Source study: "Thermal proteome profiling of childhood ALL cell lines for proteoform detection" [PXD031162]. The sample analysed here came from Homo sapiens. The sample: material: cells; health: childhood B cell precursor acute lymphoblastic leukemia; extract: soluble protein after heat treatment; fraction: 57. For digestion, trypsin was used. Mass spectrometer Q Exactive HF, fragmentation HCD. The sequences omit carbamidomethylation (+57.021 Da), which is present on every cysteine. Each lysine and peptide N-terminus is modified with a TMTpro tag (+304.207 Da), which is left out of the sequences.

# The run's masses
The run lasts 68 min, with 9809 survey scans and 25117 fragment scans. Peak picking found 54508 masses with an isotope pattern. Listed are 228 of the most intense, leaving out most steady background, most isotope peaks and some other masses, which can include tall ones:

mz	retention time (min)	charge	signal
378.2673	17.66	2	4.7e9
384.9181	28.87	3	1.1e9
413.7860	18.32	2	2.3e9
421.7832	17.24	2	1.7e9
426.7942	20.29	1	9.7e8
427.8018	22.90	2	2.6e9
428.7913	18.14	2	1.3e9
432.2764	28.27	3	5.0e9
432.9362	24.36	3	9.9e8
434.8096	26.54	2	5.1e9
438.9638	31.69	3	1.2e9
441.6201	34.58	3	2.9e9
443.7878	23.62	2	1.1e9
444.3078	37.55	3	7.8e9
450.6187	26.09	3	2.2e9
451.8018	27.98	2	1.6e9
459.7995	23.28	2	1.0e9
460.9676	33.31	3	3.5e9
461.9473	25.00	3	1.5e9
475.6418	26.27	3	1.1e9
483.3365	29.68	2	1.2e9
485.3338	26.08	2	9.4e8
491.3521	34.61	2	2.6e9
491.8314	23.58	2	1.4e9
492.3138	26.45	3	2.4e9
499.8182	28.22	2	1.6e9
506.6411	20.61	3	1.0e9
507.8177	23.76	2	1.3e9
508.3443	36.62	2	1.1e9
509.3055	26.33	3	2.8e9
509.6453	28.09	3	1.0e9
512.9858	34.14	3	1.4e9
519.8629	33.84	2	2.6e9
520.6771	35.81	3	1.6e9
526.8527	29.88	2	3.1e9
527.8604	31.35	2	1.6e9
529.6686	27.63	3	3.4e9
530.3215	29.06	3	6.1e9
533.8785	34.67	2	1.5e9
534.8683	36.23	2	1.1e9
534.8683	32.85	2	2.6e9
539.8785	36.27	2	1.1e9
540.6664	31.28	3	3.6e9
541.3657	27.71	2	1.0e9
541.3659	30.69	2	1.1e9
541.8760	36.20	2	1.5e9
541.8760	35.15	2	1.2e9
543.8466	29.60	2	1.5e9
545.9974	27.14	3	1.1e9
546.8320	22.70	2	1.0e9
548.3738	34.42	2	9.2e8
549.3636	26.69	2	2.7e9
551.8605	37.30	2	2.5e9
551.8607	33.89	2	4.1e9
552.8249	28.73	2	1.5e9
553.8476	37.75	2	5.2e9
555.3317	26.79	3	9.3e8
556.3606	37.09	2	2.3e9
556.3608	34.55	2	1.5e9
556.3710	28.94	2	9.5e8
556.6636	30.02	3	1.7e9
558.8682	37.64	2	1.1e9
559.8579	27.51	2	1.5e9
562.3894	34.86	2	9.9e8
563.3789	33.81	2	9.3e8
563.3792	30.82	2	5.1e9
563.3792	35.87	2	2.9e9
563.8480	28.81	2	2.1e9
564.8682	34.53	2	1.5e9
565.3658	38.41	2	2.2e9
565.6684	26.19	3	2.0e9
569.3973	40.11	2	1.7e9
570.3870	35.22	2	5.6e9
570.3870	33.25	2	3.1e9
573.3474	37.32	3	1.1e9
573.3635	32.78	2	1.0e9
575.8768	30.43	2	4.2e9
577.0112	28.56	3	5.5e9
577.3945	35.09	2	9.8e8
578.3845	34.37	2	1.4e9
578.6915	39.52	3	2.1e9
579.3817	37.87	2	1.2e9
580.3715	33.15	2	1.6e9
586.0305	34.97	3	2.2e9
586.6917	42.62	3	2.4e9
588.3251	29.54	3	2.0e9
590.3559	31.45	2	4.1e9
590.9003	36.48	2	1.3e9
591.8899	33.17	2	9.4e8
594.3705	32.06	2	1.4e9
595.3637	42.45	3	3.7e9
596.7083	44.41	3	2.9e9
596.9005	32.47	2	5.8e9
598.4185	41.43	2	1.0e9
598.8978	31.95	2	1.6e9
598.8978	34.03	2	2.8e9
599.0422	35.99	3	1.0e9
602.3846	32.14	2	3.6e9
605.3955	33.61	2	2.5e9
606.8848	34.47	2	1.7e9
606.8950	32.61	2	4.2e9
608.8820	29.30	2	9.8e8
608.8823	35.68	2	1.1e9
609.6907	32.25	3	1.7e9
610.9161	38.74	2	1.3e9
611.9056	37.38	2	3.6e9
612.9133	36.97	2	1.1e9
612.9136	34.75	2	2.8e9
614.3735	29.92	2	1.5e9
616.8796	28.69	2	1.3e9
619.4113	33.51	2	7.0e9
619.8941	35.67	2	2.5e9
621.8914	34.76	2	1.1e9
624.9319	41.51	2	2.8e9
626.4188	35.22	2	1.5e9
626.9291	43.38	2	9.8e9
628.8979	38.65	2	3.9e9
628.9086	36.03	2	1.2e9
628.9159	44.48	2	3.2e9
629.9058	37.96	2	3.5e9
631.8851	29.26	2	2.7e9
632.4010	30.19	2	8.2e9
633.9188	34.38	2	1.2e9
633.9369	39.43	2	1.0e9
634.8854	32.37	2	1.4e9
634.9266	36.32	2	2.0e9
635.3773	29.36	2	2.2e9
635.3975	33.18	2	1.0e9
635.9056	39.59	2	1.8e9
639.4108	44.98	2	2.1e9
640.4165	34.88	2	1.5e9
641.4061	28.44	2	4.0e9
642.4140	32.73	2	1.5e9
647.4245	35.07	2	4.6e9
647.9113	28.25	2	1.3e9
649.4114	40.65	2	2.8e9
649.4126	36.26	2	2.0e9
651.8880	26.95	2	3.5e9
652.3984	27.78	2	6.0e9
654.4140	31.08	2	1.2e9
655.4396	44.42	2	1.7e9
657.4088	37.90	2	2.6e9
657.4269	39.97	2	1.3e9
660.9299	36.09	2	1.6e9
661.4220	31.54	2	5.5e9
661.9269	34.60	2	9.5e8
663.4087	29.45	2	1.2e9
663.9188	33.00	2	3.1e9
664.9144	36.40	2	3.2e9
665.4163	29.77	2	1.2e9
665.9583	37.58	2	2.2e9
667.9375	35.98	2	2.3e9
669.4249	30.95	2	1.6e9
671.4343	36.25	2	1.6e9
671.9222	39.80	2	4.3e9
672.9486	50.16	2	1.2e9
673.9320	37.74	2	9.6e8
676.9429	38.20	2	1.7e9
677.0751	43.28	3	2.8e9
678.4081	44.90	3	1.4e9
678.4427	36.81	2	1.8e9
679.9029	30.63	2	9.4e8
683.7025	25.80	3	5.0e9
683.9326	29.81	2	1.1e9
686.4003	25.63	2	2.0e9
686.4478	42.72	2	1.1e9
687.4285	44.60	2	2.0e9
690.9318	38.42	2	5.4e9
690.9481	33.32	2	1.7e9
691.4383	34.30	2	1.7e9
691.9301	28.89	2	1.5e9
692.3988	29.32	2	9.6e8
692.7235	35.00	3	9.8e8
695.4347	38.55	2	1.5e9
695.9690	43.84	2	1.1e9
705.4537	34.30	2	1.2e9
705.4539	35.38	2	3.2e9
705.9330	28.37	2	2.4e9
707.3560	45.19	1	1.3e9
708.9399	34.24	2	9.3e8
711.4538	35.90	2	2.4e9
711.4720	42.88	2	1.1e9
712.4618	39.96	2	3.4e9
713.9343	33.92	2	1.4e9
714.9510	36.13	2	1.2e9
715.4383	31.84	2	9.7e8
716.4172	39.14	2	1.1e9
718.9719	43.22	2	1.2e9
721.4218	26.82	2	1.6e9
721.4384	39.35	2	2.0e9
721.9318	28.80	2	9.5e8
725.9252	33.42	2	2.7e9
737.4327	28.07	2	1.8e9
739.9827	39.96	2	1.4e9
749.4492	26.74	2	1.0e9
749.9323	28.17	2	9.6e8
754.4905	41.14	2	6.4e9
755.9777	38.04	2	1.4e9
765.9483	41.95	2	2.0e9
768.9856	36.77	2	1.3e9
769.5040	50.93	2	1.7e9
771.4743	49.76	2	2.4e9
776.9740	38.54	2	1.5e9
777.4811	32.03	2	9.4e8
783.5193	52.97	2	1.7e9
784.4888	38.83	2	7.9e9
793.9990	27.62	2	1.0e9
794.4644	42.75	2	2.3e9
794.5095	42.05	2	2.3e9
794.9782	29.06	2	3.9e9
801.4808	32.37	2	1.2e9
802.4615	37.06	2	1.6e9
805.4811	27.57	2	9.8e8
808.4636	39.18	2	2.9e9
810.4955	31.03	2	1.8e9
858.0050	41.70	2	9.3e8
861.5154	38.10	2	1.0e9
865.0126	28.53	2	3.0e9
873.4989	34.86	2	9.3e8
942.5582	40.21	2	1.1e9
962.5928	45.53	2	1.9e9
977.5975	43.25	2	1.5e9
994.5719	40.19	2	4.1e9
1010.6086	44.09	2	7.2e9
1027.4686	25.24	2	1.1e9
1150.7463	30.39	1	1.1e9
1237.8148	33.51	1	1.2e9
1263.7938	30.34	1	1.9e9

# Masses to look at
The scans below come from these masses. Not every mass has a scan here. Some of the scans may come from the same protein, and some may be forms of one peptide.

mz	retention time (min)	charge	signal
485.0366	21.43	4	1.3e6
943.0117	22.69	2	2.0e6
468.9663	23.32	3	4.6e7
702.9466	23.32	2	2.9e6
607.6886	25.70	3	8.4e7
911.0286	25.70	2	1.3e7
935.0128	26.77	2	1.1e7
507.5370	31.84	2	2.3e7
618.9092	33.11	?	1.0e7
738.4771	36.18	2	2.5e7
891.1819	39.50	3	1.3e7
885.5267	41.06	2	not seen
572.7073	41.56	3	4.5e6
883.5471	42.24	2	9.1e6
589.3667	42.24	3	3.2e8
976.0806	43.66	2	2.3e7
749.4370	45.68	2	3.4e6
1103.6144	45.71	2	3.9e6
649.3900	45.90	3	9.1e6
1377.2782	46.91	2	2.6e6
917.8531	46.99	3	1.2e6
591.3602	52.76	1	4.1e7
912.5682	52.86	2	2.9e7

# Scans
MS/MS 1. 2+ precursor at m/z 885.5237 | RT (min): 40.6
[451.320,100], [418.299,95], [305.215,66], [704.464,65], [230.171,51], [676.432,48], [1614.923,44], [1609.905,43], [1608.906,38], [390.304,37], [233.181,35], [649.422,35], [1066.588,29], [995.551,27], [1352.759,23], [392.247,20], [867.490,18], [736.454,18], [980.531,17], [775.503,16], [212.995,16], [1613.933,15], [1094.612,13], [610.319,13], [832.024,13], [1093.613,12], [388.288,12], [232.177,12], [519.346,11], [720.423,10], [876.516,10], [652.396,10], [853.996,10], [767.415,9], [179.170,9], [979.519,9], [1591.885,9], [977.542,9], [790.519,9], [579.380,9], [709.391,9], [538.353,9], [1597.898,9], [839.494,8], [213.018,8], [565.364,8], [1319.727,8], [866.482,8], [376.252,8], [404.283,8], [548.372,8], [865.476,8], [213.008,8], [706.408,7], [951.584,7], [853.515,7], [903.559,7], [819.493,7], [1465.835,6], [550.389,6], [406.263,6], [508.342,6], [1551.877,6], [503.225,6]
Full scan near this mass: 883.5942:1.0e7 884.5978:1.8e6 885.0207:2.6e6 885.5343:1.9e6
Ranked matches: {"LTSNFQAPGVK": 0.99}
From: Zinc finger CCHC domain-containing protein 8 (ZCCHC8, Q6NZY4)
What each peak is:
mz,ion
451.320,y1
418.299,b1
305.215,cleaved tag
704.464,y4
390.304,a1
1066.588,b7
995.551,b6
1352.759,y10
867.490,b5
775.503,y5
519.346,b2
720.423,b4
876.516,p-H2O++
977.542,b6-H2O
839.494,a5
1319.727,b10
903.559,y6
550.389,y2

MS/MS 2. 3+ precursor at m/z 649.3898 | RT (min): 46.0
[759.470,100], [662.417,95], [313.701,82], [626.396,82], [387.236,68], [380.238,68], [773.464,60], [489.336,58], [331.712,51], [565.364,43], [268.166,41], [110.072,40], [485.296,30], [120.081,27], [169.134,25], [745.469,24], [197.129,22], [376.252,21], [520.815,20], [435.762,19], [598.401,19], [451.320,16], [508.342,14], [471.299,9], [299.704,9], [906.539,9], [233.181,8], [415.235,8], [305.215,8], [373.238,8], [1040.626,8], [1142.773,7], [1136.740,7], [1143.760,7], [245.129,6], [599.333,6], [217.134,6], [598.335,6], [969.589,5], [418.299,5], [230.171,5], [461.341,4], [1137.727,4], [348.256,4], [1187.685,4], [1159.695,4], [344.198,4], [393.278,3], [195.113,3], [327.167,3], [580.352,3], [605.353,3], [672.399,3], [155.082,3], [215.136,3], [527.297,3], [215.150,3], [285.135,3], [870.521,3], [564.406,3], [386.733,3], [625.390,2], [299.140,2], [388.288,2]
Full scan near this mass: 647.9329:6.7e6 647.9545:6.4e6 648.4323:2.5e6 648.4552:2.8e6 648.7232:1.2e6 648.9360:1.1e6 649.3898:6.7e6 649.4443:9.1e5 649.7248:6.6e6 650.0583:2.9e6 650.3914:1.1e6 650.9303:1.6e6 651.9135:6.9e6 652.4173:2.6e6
Ranked matches: {"ALHFPVAFPPGGK": 0.99}
From: PAX-interacting protein 1 (PAXIP1, Q6ZW49)
What each peak is:
mz,ion
759.470,y5
662.417,y4
313.701,b3++
626.396,b3
387.236,b4++
380.238,y5++
773.464,b4
489.336,b2
331.712,y4++
565.364,y3
268.166,internal-PVA
110.072,imm H
485.296,b6++
120.081,imm F
169.134,internal-PV-CO
745.469,a4
197.129,internal-PV
376.252,b1
520.815,b7++
435.762,b5++
598.401,a3
451.320,y1
508.342,y2
906.539,y6
415.235,internal-FPVA
305.215,cleaved tag
1040.626,b7
245.129,internal-FP
217.134,internal-FP-CO
969.589,b6
461.341,a2
348.256,a1
1187.685,b8
1159.695,a8
344.198,internal-FPV
195.113,internal-PP
155.082,internal-PG
285.135,internal-HF
870.521,b5

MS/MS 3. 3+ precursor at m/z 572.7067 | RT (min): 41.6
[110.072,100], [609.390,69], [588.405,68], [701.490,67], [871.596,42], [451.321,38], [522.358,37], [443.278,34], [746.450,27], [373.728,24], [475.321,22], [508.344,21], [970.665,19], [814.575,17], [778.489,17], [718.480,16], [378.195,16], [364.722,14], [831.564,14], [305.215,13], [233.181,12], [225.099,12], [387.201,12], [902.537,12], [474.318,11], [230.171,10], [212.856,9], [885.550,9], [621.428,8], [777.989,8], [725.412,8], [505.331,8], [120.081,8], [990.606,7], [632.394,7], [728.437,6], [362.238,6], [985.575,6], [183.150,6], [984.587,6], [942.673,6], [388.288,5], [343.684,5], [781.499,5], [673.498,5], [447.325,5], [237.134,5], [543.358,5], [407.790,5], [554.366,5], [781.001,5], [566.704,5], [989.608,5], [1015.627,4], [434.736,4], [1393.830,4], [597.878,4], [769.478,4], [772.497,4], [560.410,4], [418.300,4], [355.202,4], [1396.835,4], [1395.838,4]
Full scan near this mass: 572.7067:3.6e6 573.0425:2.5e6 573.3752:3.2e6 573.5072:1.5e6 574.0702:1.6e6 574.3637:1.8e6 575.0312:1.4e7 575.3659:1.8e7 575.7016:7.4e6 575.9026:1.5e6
Ranked matches: {"GLLIIGVHSAK": 0.99}
From: NHL repeat-containing protein 2 (NHLRC2, Q8NBF2)
What each peak is:
mz,ion
110.072,imm H
609.390,y3
588.405,b3
701.490,b4
871.596,b6
451.321,y1
522.358,y2
746.450,y4
373.728,y4++
475.321,b2
970.665,b7
814.575,b5
364.722,y4-H2O++
305.215,cleaved tag
225.099,internal-HS
902.537,y6
505.331,y2-NH3
728.437,y4-H2O
362.238,b1
942.673,a7
673.498,a4
447.325,a2
237.134,internal-VH
554.366,b8++
566.704,p-H2O+++
1015.627,y7
597.878,b9++
560.410,a3

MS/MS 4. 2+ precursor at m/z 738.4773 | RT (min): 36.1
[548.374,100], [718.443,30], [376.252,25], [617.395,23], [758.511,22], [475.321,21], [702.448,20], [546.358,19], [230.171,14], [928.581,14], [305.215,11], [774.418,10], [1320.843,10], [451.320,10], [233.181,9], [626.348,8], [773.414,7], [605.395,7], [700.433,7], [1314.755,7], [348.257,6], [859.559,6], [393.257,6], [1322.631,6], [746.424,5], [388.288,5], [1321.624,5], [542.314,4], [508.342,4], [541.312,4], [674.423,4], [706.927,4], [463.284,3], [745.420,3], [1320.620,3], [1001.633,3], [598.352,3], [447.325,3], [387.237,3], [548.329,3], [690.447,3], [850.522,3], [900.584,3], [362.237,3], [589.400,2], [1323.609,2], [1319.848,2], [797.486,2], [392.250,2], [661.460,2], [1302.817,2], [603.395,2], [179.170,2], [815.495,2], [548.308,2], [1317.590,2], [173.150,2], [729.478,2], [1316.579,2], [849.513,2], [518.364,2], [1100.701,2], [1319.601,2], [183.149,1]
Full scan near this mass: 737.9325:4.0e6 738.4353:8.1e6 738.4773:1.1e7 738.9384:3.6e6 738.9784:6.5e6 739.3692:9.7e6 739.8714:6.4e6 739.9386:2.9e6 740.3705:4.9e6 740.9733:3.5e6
Ranked matches: {"AVAATPIPK": 0.99}
From: Dipeptidyl peptidase 1 (CTSC, P53634)
What each peak is:
mz,ion
548.374,y2
718.443,b5
376.252,b1
617.395,b4
758.511,y4
475.321,b2
546.358,b3
928.581,b7
305.215,cleaved tag
451.320,y1
700.433,b5-H2O
348.257,a1
859.559,y5
1001.633,y7
447.325,a2
690.447,a5
900.584,a7
589.400,a4
797.486,b6-H2O
661.460,y3
815.495,b6
729.478,p-H2O++
518.364,a3
1100.701,y8

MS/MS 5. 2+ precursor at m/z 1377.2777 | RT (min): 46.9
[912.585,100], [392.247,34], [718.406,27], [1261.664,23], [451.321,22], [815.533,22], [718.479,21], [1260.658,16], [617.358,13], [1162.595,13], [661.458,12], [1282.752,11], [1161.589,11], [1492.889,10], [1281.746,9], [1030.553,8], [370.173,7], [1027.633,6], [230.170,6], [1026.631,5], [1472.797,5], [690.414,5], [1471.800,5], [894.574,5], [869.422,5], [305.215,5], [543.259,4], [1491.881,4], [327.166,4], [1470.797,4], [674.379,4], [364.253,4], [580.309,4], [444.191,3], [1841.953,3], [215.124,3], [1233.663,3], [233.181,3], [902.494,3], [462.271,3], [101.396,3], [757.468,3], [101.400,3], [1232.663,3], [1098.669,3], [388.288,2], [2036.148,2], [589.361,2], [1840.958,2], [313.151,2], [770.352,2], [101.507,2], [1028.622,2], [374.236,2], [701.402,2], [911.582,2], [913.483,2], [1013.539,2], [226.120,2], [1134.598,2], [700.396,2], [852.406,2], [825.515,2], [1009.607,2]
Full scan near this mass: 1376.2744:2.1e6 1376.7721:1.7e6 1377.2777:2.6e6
Ranked matches: {"SPQTPSQMVPLPSANPPGPLK via the M+2 peak": 0.99}
From: B-cell CLL/lymphoma 9-like protein (BCL9L, Q86UU0)
What each peak is:
mz,ion
912.585,y6
392.247,b1
718.406,b4
1261.664,b9 isotope
451.321,y1
815.533,y5
718.479,y4
1260.658,b9
617.358,b3
1162.595,b8 isotope
661.458,y3
1282.752,y10 isotope
1161.589,b8
1492.889,y12 isotope
1281.746,y10
1030.553,b7
370.173,internal-PSAN
1027.633,y7 isotope
1026.631,y7
1472.797,b11 2nd isotope
690.414,a4
1471.800,b11 isotope
305.215,cleaved tag
543.259,internal-PSQMV
1491.881,y12
327.166,internal-PQT
1470.797,b11
364.253,a1
580.309,internal-PLPSAN
444.191,internal-PSQM
1233.663,a9 isotope
902.494,b6
462.271,internal-PPGPL
1232.663,a9
589.361,a3
313.151,internal-PSQ
701.402,b4-H2O isotope
226.120,internal-PQ
700.396,b4-H2O
1009.607,y7-NH3

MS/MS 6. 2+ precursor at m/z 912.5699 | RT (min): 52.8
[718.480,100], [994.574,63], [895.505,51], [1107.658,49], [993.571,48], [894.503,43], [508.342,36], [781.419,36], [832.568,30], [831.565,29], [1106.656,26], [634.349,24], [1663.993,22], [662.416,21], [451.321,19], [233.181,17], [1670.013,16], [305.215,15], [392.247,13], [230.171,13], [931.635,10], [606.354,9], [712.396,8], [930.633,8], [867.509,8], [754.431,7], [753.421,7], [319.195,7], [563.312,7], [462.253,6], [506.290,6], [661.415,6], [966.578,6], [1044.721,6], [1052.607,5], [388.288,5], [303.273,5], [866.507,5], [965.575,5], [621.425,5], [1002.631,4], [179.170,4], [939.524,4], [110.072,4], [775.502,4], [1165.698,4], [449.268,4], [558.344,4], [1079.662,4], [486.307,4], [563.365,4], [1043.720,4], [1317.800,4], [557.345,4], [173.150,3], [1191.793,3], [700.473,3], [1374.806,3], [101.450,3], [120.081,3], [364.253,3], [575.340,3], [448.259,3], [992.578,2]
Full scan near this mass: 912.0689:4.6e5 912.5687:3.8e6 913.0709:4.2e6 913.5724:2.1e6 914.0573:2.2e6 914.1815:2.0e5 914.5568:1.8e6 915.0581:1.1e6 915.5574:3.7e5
Ranked matches: {"SGGGAFLVLPLGK": 0.99}
From: Coronin-1A (CORO1A, P31146)
What each peak is:
mz,ion
718.480,y4
993.571,b8
894.503,b7
508.342,y2
781.419,b6
832.568,y5 isotope
831.565,y5
1106.656,b9
634.349,b5
451.321,y1
305.215,cleaved tag
392.247,b1
606.354,a5
930.633,y6
753.421,a6
563.312,b4
506.290,b3
866.507,a7
965.575,a8
621.425,y3
449.268,b2
1043.720,y7
700.473,y4-H2O
120.081,imm F
364.253,a1

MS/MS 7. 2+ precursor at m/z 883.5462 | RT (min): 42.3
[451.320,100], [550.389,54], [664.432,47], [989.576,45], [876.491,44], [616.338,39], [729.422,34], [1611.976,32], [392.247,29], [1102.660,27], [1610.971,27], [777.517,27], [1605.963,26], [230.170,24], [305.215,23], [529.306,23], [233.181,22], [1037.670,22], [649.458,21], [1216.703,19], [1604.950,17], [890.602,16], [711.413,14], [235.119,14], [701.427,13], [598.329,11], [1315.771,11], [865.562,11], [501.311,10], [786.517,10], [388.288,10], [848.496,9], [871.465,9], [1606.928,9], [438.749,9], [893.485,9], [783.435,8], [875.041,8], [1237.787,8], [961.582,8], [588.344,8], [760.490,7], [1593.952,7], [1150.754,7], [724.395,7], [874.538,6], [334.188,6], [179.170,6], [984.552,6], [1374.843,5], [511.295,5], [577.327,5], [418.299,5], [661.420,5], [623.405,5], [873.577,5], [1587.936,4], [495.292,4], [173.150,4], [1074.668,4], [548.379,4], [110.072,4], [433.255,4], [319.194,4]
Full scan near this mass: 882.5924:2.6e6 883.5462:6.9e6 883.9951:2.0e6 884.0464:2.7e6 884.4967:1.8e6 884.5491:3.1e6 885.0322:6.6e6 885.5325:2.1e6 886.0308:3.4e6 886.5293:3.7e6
Ranked matches: {"SHSIFLINVK": 0.99}
From: Kinesin-1 heavy chain (KIF5B, P33176)
What each peak is:
mz,ion
451.320,y1
550.389,y2
664.432,y3
989.576,b6
876.491,b5
616.338,b3
729.422,b4
392.247,b1
1102.660,b7
777.517,y4
305.215,cleaved tag
529.306,b2
1037.670,y6
1216.703,b8
890.602,y5
711.413,b4-H2O
701.427,a4
598.329,b3-H2O
1315.771,b9
501.311,a2
848.496,a5
438.749,b5++
875.041,p-NH3++
1237.787,y8
961.582,a6
588.344,a3
760.490,y4-NH3
1150.754,y7
874.538,p-H2O++
1374.843,y9
511.295,b2-H2O
873.577,y5-NH3
495.292,b6++
1074.668,a7
110.072,imm H

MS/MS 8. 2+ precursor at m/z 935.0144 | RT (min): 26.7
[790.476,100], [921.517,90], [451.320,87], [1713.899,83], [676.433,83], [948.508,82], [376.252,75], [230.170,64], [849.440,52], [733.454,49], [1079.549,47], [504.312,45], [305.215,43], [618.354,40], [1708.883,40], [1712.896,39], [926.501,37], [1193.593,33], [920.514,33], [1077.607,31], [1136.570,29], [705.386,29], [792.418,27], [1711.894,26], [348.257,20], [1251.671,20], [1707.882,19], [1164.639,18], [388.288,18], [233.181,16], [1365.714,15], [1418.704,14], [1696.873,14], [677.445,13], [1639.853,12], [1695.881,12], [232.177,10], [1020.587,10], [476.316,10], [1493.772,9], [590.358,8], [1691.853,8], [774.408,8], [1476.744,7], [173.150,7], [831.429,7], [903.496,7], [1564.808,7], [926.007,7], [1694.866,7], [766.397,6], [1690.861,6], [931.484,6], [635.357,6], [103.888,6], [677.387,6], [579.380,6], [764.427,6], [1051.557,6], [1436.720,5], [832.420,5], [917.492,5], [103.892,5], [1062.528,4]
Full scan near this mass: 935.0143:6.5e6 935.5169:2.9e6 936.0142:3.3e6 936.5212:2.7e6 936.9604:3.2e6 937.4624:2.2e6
Ranked matches: {"AQNSSGVMGGPQK": 0.99}
From: B-cell CLL/lymphoma 9-like protein (BCL9L, Q86UU0)
What each peak is:
mz,ion
790.476,y5
921.517,y6
451.320,y1
676.433,y3
948.508,b7
376.252,b1
849.440,b6
733.454,y4
1079.549,b8
504.312,b2
305.215,cleaved tag
618.354,b3
926.501,p-NH3++
1193.593,b10
920.514,a7
1077.607,y8
1136.570,b9
705.386,b4
792.418,b5
348.257,a1
1251.671,y10
1164.639,y9
1365.714,y11
1418.704,b12
1020.587,y7
476.316,a2
1493.772,y12
590.358,a3
774.408,b5-H2O
1476.744,y12-NH3
831.429,b6-H2O
926.007,p-H2O++
931.484,b7-NH3
677.387,a4
579.380,y2
764.427,a5
1051.557,a8
832.420,b6-NH3
1062.528,b8-NH3

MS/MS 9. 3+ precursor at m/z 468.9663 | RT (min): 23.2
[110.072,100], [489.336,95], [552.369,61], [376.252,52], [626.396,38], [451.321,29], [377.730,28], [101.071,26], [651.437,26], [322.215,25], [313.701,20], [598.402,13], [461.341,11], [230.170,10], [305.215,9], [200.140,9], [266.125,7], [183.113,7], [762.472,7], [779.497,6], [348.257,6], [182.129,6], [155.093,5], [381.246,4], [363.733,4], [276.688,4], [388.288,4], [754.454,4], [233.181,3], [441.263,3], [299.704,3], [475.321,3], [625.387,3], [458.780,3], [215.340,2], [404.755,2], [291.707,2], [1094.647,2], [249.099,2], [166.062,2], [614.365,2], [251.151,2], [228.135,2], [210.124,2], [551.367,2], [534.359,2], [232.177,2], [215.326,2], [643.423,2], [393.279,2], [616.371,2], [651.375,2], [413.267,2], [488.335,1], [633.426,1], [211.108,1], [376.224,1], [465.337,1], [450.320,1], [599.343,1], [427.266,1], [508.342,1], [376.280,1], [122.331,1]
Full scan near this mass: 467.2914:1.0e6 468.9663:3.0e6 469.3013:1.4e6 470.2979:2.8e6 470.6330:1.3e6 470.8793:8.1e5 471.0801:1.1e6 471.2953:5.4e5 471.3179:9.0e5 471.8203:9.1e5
Ranked matches: {"AIHQVTK": 0.99}
From: Aspartate aminotransferase, mitochondrial (GOT2, P00505)
What each peak is:
mz,ion
110.072,imm H
489.336,b2
552.369,y2
376.252,b1
626.396,b3
451.321,y1
377.730,b4++
101.071,imm Q
651.437,y3
313.701,b3++
598.402,a3
461.341,a2
305.215,cleaved tag
200.140,internal-QV-CO
266.125,internal-HQ
762.472,y4-NH3
779.497,y4
348.257,a1
381.246,y4-H2O++
276.688,y2++
754.454,b4
458.780,y5++
251.151,internal-IH
228.135,internal-QV
534.359,y2-H2O
633.426,y3-H2O
427.266,b5++

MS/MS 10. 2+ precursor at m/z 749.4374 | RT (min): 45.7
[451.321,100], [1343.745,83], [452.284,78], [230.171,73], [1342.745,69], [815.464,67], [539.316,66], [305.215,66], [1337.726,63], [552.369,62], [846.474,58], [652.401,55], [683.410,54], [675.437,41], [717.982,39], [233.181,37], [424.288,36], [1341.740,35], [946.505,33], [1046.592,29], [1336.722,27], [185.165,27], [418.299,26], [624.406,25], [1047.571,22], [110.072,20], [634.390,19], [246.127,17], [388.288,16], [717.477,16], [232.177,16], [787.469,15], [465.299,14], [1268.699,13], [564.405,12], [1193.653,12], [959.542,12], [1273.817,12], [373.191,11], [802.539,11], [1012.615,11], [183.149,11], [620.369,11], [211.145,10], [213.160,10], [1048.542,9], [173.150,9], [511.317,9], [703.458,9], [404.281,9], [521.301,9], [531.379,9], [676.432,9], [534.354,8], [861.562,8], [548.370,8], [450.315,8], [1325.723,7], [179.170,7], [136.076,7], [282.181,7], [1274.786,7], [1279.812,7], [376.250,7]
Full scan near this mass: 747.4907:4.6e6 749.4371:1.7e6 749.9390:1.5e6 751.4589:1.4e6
Ranked matches: {"FSIYMTK": 0.99}
From: Aspartate aminotransferase, mitochondrial (GOT2, P00505)
What each peak is:
mz,ion
451.321,y1
452.284,b1
815.464,b4
539.316,b2
305.215,cleaved tag
552.369,y2
846.474,y4
652.401,b3
683.410,y3
424.288,a1
946.505,b5
1046.592,y6
624.406,a3
634.390,b3-H2O
787.469,a4
511.317,a2
521.301,b2-H2O
534.354,y2-H2O
136.076,imm Y

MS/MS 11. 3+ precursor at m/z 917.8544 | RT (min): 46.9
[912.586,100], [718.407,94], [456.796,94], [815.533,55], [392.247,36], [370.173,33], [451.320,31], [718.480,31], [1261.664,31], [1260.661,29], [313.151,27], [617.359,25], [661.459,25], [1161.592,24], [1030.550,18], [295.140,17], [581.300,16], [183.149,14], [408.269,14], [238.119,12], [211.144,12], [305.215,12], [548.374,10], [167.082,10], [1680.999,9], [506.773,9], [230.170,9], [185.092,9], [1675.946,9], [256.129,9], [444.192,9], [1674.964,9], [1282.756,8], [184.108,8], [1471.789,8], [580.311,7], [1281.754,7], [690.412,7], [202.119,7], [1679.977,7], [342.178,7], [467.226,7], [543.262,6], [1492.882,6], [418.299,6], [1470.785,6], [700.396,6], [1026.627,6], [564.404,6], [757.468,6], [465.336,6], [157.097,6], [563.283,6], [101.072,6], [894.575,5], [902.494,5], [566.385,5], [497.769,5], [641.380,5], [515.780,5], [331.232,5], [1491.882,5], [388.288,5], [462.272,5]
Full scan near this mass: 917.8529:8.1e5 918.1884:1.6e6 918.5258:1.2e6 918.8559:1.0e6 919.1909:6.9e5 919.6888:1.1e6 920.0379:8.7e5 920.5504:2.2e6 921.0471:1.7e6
Ranked matches: {"SPQTPSQMVPLPSANPPGPLK": 0.99}
From: B-cell CLL/lymphoma 9-like protein (BCL9L, Q86UU0)
What each peak is:
mz,ion
912.586,y6
718.407,b4
456.796,y6++
815.533,y5
392.247,b1
370.173,internal-PSAN
451.320,y1
718.480,y4
1261.664,b9 isotope
1260.661,b9
313.151,internal-PSQ
617.359,b3
661.459,y3
1161.592,b8
1030.550,b7
295.140,internal-PSQ-H2O
183.149,internal-PL-CO
408.269,y5++
238.119,internal-PSA-H2O
211.144,internal-PL
305.215,cleaved tag
167.082,internal-PS-H2O
185.092,internal-PS
256.129,internal-PSA
444.192,internal-PSQM
1282.756,y10 isotope
1471.789,b11 isotope
580.311,internal-PLPSAN
1281.754,y10
690.412,a4
467.226,internal-PSANP
543.262,internal-PSQMV
1492.882,y12 isotope
1470.785,b11
700.396,b4-H2O
1026.627,y7
564.404,y2
157.097,internal-PS-CO
101.072,imm Q
902.494,b6
641.380,y10++
331.232,y3++
1491.882,y12
462.272,internal-PPGPL

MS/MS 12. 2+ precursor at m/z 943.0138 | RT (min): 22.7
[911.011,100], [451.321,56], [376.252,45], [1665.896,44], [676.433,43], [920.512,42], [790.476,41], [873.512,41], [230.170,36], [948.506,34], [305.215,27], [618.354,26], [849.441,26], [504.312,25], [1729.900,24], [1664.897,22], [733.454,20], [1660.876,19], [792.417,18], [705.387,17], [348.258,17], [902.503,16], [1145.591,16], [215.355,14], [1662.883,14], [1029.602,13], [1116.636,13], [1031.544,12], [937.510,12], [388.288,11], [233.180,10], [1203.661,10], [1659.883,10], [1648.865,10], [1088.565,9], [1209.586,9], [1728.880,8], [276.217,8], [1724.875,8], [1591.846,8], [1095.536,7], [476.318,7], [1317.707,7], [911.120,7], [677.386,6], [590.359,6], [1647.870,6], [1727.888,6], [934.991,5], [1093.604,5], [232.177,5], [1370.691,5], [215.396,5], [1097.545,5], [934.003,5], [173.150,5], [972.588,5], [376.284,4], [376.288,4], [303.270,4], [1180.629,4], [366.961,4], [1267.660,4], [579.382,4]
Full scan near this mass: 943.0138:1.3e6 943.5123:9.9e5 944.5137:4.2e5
Relative to scan 8, this peptide measures about 16.00 Da heavier. Recurring here: that scan's b5, b6, b7, y1, y2, y3, y4 and y5. Moved by the same mass: scan 8's b8 to 1095.536, b10 to 1209.586, y6 to 937.510, y8 to 1093.604, y9 to 1180.629.
Ranked matches: {"AQNSSGVM(+15.99)GGPQK": 0.99}
From: B-cell CLL/lymphoma 9-like protein (BCL9L, Q86UU0)
What each peak is:
mz,ion
911.011,p-CH4SO++
451.321,y1
376.252,b1
676.433,y3
920.512,a7
790.476,y5
873.512,y6-CH4SO
948.506,b7
305.215,cleaved tag
618.354,b3
849.441,b6
504.312,b2
733.454,y4
792.417,b5
705.387,b4
348.258,a1
1145.591,b10-CH4SO
1029.602,y8-CH4SO
1116.636,y9-CH4SO
1031.544,b8-CH4SO
937.510,y6
1203.661,y10-CH4SO
1088.565,b9-CH4SO
1209.586,b10
1095.536,b8
476.318,a2
1317.707,y11-CH4SO
590.359,a3
1093.604,y8
934.003,p-H2O++
972.588,y7-CH4SO
1180.629,y9
1267.660,y10
579.382,y2

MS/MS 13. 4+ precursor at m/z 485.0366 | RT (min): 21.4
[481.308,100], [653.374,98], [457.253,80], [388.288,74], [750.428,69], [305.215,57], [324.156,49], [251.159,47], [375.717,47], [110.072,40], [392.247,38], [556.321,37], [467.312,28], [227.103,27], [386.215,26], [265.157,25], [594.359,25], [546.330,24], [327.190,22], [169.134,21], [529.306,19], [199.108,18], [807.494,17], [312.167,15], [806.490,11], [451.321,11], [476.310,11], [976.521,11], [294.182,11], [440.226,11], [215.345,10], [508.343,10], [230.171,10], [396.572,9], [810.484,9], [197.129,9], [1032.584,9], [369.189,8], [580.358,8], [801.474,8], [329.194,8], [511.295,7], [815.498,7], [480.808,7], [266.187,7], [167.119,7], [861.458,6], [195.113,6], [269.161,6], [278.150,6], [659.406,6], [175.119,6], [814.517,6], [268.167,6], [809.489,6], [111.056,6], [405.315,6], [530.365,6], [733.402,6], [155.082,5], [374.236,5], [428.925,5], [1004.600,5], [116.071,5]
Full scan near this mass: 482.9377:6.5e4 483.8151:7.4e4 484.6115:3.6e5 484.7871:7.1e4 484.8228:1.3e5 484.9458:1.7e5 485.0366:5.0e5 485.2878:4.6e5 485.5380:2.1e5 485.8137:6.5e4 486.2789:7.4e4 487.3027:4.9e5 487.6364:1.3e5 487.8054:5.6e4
Ranked matches: {"SHKPEPPVAGPGR": 0.99}
From: WD repeat-containing protein 70 (WDR70, Q9NW82)
What each peak is:
mz,ion
481.308,b3++
653.374,y7
457.253,y5
750.428,y8
305.215,cleaved tag
324.156,internal-PEP
375.717,y8++
110.072,imm H
392.247,b1
556.321,y6
227.103,internal-PE
386.215,y4
265.157,b2++
594.359,b5++
327.190,y7++
169.134,internal-PV-CO
529.306,b2
199.108,internal-PE-CO
312.167,y3-NH3
976.521,y10
294.182,internal-PPV
440.226,y5-NH3
396.572,b5+++
197.129,internal-PV
369.189,y4-NH3
329.194,y3
511.295,b2-H2O
167.119,internal-PP-CO
861.458,y9-H2O
195.113,internal-PP
659.406,internal-KPE
175.119,y1
268.167,internal-PVA
530.365,internal-KP
733.402,y8-NH3
155.082,internal-GP
428.925,b6+++

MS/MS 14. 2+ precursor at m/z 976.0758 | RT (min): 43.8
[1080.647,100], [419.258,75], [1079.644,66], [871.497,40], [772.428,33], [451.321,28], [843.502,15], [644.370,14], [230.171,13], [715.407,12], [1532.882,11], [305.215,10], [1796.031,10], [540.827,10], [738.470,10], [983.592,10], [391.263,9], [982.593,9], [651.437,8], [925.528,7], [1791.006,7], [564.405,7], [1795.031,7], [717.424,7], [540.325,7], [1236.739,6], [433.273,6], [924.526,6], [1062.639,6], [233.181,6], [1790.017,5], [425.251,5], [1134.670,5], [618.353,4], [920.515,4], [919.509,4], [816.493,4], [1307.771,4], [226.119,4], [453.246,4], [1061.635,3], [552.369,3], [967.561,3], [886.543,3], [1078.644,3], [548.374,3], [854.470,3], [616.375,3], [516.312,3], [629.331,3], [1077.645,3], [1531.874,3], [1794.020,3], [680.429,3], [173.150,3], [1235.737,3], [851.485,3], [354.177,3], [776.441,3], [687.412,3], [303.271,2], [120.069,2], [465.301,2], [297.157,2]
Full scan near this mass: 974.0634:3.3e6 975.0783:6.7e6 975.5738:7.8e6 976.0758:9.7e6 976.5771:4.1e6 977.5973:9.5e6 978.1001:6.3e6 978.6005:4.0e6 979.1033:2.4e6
Ranked matches: {"NPQAGVPPFSSLK via the M+1 peak": 0.99}
From: B-cell CLL/lymphoma 9-like protein (BCL9L, Q86UU0)
What each peak is:
mz,ion
1080.647,y7 isotope
419.258,b1
1079.644,y7
871.497,b6
772.428,b5
451.321,y1
843.502,a6
644.370,b3
715.407,b4
1532.882,y12 isotope
305.215,cleaved tag
540.827,y7++ isotope
738.470,y4
983.592,y6 isotope
391.263,a1
982.593,y6
651.437,y3
564.405,y2
540.325,y7++
1236.739,y9 isotope
1062.639,y7-H2O isotope
226.119,internal-PQ
453.246,internal-PQAGV
1061.635,y7-H2O
854.470,b6-NH3
616.375,a3
516.312,b2
629.331,internal-PPFSSL
1531.874,y12
1235.737,y9
354.177,internal-PQAG
687.412,a4
297.157,internal-PQA

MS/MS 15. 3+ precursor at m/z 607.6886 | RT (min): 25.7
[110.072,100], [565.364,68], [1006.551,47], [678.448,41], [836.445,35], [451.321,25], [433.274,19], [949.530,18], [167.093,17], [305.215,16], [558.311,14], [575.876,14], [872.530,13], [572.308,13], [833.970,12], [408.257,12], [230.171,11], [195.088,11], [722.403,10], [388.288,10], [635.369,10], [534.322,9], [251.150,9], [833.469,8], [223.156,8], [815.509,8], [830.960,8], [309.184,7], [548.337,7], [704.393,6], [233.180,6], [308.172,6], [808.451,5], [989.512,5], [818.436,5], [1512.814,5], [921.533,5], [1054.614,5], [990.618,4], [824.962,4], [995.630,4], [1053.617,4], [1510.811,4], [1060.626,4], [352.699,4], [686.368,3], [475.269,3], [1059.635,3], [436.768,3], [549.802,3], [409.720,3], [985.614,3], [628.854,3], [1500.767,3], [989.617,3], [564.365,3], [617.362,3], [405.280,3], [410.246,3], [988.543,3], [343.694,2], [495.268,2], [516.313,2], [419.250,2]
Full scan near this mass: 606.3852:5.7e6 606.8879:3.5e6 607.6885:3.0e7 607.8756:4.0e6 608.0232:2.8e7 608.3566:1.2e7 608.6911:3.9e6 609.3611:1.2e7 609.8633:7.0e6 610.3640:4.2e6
Ranked matches: {"QTTSNLGHLNK": 0.99}
From: 26S proteasome non-ATPase regulatory subunit 14 (PSMD14, O00487)
What each peak is:
mz,ion
110.072,imm H
565.364,y2
1006.551,b7
678.448,y3
836.445,b5
451.321,y1
433.274,b1
949.530,b6
167.093,internal-GH-CO
305.215,cleaved tag
872.530,y5
572.308,b8++
408.257,y4++
195.088,internal-GH
722.403,b4
635.369,b3
534.322,b2
251.150,internal-HL
223.156,internal-HL-CO
815.509,y4
548.337,y2-NH3
704.393,b4-H2O
308.172,internal-LGH
808.451,a5
818.436,b5-H2O
921.533,a6
436.768,y5++
985.614,y6
628.854,b9++
617.362,b3-H2O
405.280,a1
988.543,b7-H2O
516.313,b2-H2O

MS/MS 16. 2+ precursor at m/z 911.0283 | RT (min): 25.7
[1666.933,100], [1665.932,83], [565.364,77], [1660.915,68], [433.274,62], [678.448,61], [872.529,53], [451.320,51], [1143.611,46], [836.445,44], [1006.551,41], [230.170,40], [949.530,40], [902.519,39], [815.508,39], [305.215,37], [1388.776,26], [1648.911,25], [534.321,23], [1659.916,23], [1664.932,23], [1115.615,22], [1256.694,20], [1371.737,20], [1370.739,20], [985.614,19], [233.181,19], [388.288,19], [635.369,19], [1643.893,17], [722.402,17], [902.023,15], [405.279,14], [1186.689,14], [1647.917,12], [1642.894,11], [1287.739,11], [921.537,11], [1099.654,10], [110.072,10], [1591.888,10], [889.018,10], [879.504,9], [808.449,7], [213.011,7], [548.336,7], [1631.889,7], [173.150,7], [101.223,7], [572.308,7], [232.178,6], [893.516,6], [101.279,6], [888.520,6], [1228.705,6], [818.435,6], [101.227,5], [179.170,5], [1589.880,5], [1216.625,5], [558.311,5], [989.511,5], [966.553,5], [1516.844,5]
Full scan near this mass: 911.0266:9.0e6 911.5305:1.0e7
The same neutral mass as scan 15, in a different charge state and at about the same time. The peaks in common include scan 15's b7, b8++, y1, y2, y3, y4, y5 and y6.
Ranked matches: {"QTTSNLGHLNK": 0.99}
From: 26S proteasome non-ATPase regulatory subunit 14 (PSMD14, O00487)
What each peak is:
mz,ion
565.364,y2
433.274,b1
678.448,y3
872.529,y5
451.320,y1
1143.611,b8
836.445,b5
1006.551,b7
949.530,b6
902.519,p-NH3++
815.508,y4
305.215,cleaved tag
1388.776,y10
534.321,b2
1115.615,a8
1256.694,b9
1371.737,b10 isotope
1370.739,b10
985.614,y6
635.369,b3
722.402,b4
902.023,p-H2O++
405.279,a1
1186.689,y8
1287.739,y9
921.537,a6
1099.654,y7
110.072,imm H
808.449,a5
548.336,y2-NH3
572.308,b8++
1228.705,a9
818.435,b5-H2O

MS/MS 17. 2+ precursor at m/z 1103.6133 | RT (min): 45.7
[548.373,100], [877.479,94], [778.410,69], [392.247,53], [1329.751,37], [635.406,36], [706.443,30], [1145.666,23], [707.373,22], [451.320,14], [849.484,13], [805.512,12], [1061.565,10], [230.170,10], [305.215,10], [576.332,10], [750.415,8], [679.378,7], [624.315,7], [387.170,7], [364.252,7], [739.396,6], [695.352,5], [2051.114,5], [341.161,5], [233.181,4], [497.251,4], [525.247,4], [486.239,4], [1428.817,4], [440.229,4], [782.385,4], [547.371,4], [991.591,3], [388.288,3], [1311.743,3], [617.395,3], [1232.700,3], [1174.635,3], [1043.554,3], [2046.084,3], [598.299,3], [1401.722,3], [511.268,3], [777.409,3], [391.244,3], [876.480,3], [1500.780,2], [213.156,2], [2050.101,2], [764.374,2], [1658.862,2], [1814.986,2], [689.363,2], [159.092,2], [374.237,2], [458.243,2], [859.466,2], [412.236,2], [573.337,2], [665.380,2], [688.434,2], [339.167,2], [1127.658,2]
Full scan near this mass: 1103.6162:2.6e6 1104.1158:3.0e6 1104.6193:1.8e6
Ranked matches: {"SPSMAVPSPGWVASPK": 0.99}
From: B-cell CLL/lymphoma 9-like protein (BCL9L, Q86UU0)
What each peak is:
mz,ion
548.373,y2
877.479,b6
778.410,b5
392.247,b1
1329.751,y10
635.406,y3
706.443,y4
1145.666,y8
707.373,b4
451.320,y1
849.484,a6
805.512,y5
1061.565,b8
305.215,cleaved tag
576.332,b3
750.415,a5
679.378,a4
624.315,internal-PSPGWV
387.170,internal-PSMA
364.252,a1
341.161,internal-PGW
525.247,internal-PSPGW
486.239,internal-PSMAV
1428.817,y11
440.229,internal-PGWV
991.591,y6
1311.743,y10-H2O
617.395,y3-H2O
1232.700,y9
1043.554,b8-H2O
598.299,internal-PGWVAS
1401.722,b11
511.268,internal-PGWVA
1500.780,b12
1658.862,b14
1814.986,y15
689.363,b4-H2O
159.092,imm W
859.466,y14++
573.337,y8++
665.380,y10++
688.434,y4-H2O
339.167,internal-PSPG
1127.658,y8-H2O

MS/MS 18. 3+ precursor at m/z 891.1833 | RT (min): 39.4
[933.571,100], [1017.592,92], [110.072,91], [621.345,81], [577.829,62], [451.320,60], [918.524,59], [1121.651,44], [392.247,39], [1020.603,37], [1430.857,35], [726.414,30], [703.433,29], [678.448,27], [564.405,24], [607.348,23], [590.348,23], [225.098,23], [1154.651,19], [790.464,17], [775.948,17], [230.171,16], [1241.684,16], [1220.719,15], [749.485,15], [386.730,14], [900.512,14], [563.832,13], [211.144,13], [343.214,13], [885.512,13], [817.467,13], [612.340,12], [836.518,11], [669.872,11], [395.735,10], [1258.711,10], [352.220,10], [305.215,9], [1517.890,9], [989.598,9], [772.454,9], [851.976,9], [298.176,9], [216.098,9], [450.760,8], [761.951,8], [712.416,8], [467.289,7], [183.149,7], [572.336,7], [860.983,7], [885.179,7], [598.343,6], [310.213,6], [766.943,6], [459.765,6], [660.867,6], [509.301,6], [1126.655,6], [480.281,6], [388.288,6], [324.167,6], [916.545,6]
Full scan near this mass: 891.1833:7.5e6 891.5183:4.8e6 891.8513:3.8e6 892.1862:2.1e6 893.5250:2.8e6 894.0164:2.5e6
Ranked matches: {"SPTLSQVHSPLVTSPSANLK": 0.99}
From: B-cell CLL/lymphoma 9-like protein (BCL9L, Q86UU0)
What each peak is:
mz,ion
933.571,y6
1017.592,b7
110.072,imm H
621.345,b9++
577.829,b8++
451.320,y1
918.524,b6
1121.651,y8
392.247,b1
1020.603,y7
1430.857,y11
726.414,b11++
703.433,b4
678.448,y3
564.405,y2
590.348,b3
225.098,internal-HS
1154.651,b8
790.464,b5
775.948,b12++
1241.684,b9
1220.719,y9
749.485,y4
900.512,b6-H2O
211.144,internal-PL
885.512,p-NH3+++
817.467,b13-H2O++
612.340,b9-H2O++
836.518,y5
669.872,b10++
305.215,cleaved tag
1517.890,y12
989.598,a7
772.454,b5-H2O
298.176,internal-SPL
216.098,internal-SQ
467.289,y6++
183.149,internal-PL-CO
572.336,b3-H2O
860.983,b14-H2O++
885.179,p-H2O+++
310.213,internal-PLV
766.943,b12-H2O++
660.867,b10-H2O++
1126.655,a8
324.167,internal-VHS
916.545,y6-NH3

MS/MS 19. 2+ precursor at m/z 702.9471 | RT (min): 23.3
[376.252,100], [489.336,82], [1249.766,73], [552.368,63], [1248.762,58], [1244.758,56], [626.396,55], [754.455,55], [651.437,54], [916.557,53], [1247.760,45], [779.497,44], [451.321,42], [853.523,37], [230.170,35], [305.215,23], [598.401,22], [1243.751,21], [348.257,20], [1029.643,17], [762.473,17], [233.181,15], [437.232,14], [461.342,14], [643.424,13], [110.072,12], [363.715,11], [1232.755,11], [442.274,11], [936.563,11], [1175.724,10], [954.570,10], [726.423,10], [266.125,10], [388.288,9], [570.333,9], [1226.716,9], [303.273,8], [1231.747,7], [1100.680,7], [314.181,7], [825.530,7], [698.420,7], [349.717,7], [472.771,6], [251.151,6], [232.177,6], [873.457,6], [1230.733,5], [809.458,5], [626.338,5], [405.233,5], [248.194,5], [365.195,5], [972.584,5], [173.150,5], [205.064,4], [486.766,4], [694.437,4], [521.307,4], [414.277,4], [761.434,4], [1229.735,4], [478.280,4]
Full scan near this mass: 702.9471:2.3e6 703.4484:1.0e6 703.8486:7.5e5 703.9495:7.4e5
The same neutral mass as scan 9, in a different charge state and at about the same time. Recurring here: that scan's b1, b2, b3, b4, y1, y2, y3 and y4.
Ranked matches: {"AIHQVTK": 0.99}
From: Aspartate aminotransferase, mitochondrial (GOT2, P00505)
What each peak is:
mz,ion
376.252,b1
489.336,b2
552.368,y2
626.396,b3
754.455,b4
651.437,y3
916.557,y5
779.497,y4
451.321,y1
853.523,b5
305.215,cleaved tag
598.401,a3
348.257,a1
1029.643,y6
762.473,y4-NH3
461.342,a2
110.072,imm H
936.563,b6-H2O
954.570,b6
266.125,internal-HQ
825.530,a5
251.151,internal-IH
365.195,internal-HQV
694.437,p-NH3++
478.280,internal-IHQV

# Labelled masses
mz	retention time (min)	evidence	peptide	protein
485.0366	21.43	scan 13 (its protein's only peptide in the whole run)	SHKPEPPVAGPGR	WDR70 (rests on one peptide)
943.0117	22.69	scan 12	AQNSSGVM(+15.99)GGPQK	BCL9L
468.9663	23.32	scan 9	AIHQVTK	GOT2
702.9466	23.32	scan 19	AIHQVTK	GOT2
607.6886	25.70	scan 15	QTTSNLGHLNK	PSMD14
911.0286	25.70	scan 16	QTTSNLGHLNK	PSMD14
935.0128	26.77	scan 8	AQNSSGVMGGPQK	BCL9L
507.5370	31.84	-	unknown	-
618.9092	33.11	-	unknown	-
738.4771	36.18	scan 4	AVAATPIPK	CTSC
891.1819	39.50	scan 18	SPTLSQVHSPLVTSPSANLK	BCL9L
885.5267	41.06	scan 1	LTSNFQAPGVK	ZCCHC8
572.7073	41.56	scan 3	GLLIIGVHSAK	NHLRC2
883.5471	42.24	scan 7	SHSIFLINVK	KIF5B
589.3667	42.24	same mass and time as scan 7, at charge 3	SHSIFLINVK	KIF5B
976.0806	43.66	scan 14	NPQAGVPPFSSLK via the M+1 peak	BCL9L
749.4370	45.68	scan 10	FSIYMTK	GOT2
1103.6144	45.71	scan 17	SPSMAVPSPGWVASPK	BCL9L
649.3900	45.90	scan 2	ALHFPVAFPPGGK	PAXIP1
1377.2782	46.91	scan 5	SPQTPSQMVPLPSANPPGPLK via the M+2 peak	BCL9L
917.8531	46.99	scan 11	SPQTPSQMVPLPSANPPGPLK	BCL9L
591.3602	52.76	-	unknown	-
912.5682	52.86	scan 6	SGGGAFLVLPLGK	CORO1A

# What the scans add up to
- Scans 5, 8, 11, 12, 14, 17 and 18: 5 peptides of B-cell CLL/lymphoma 9-like protein (BCL9L, Q86UU0). These scans cover residues 96-108, 822-834, 934-974 and 997-1012 of its 1499 residues.
- Scans 9, 10 and 19: 2 peptides of Aspartate aminotransferase, mitochondrial (GOT2, P00505). These scans cover residues 398-404 and 424-430 of its 430 residues.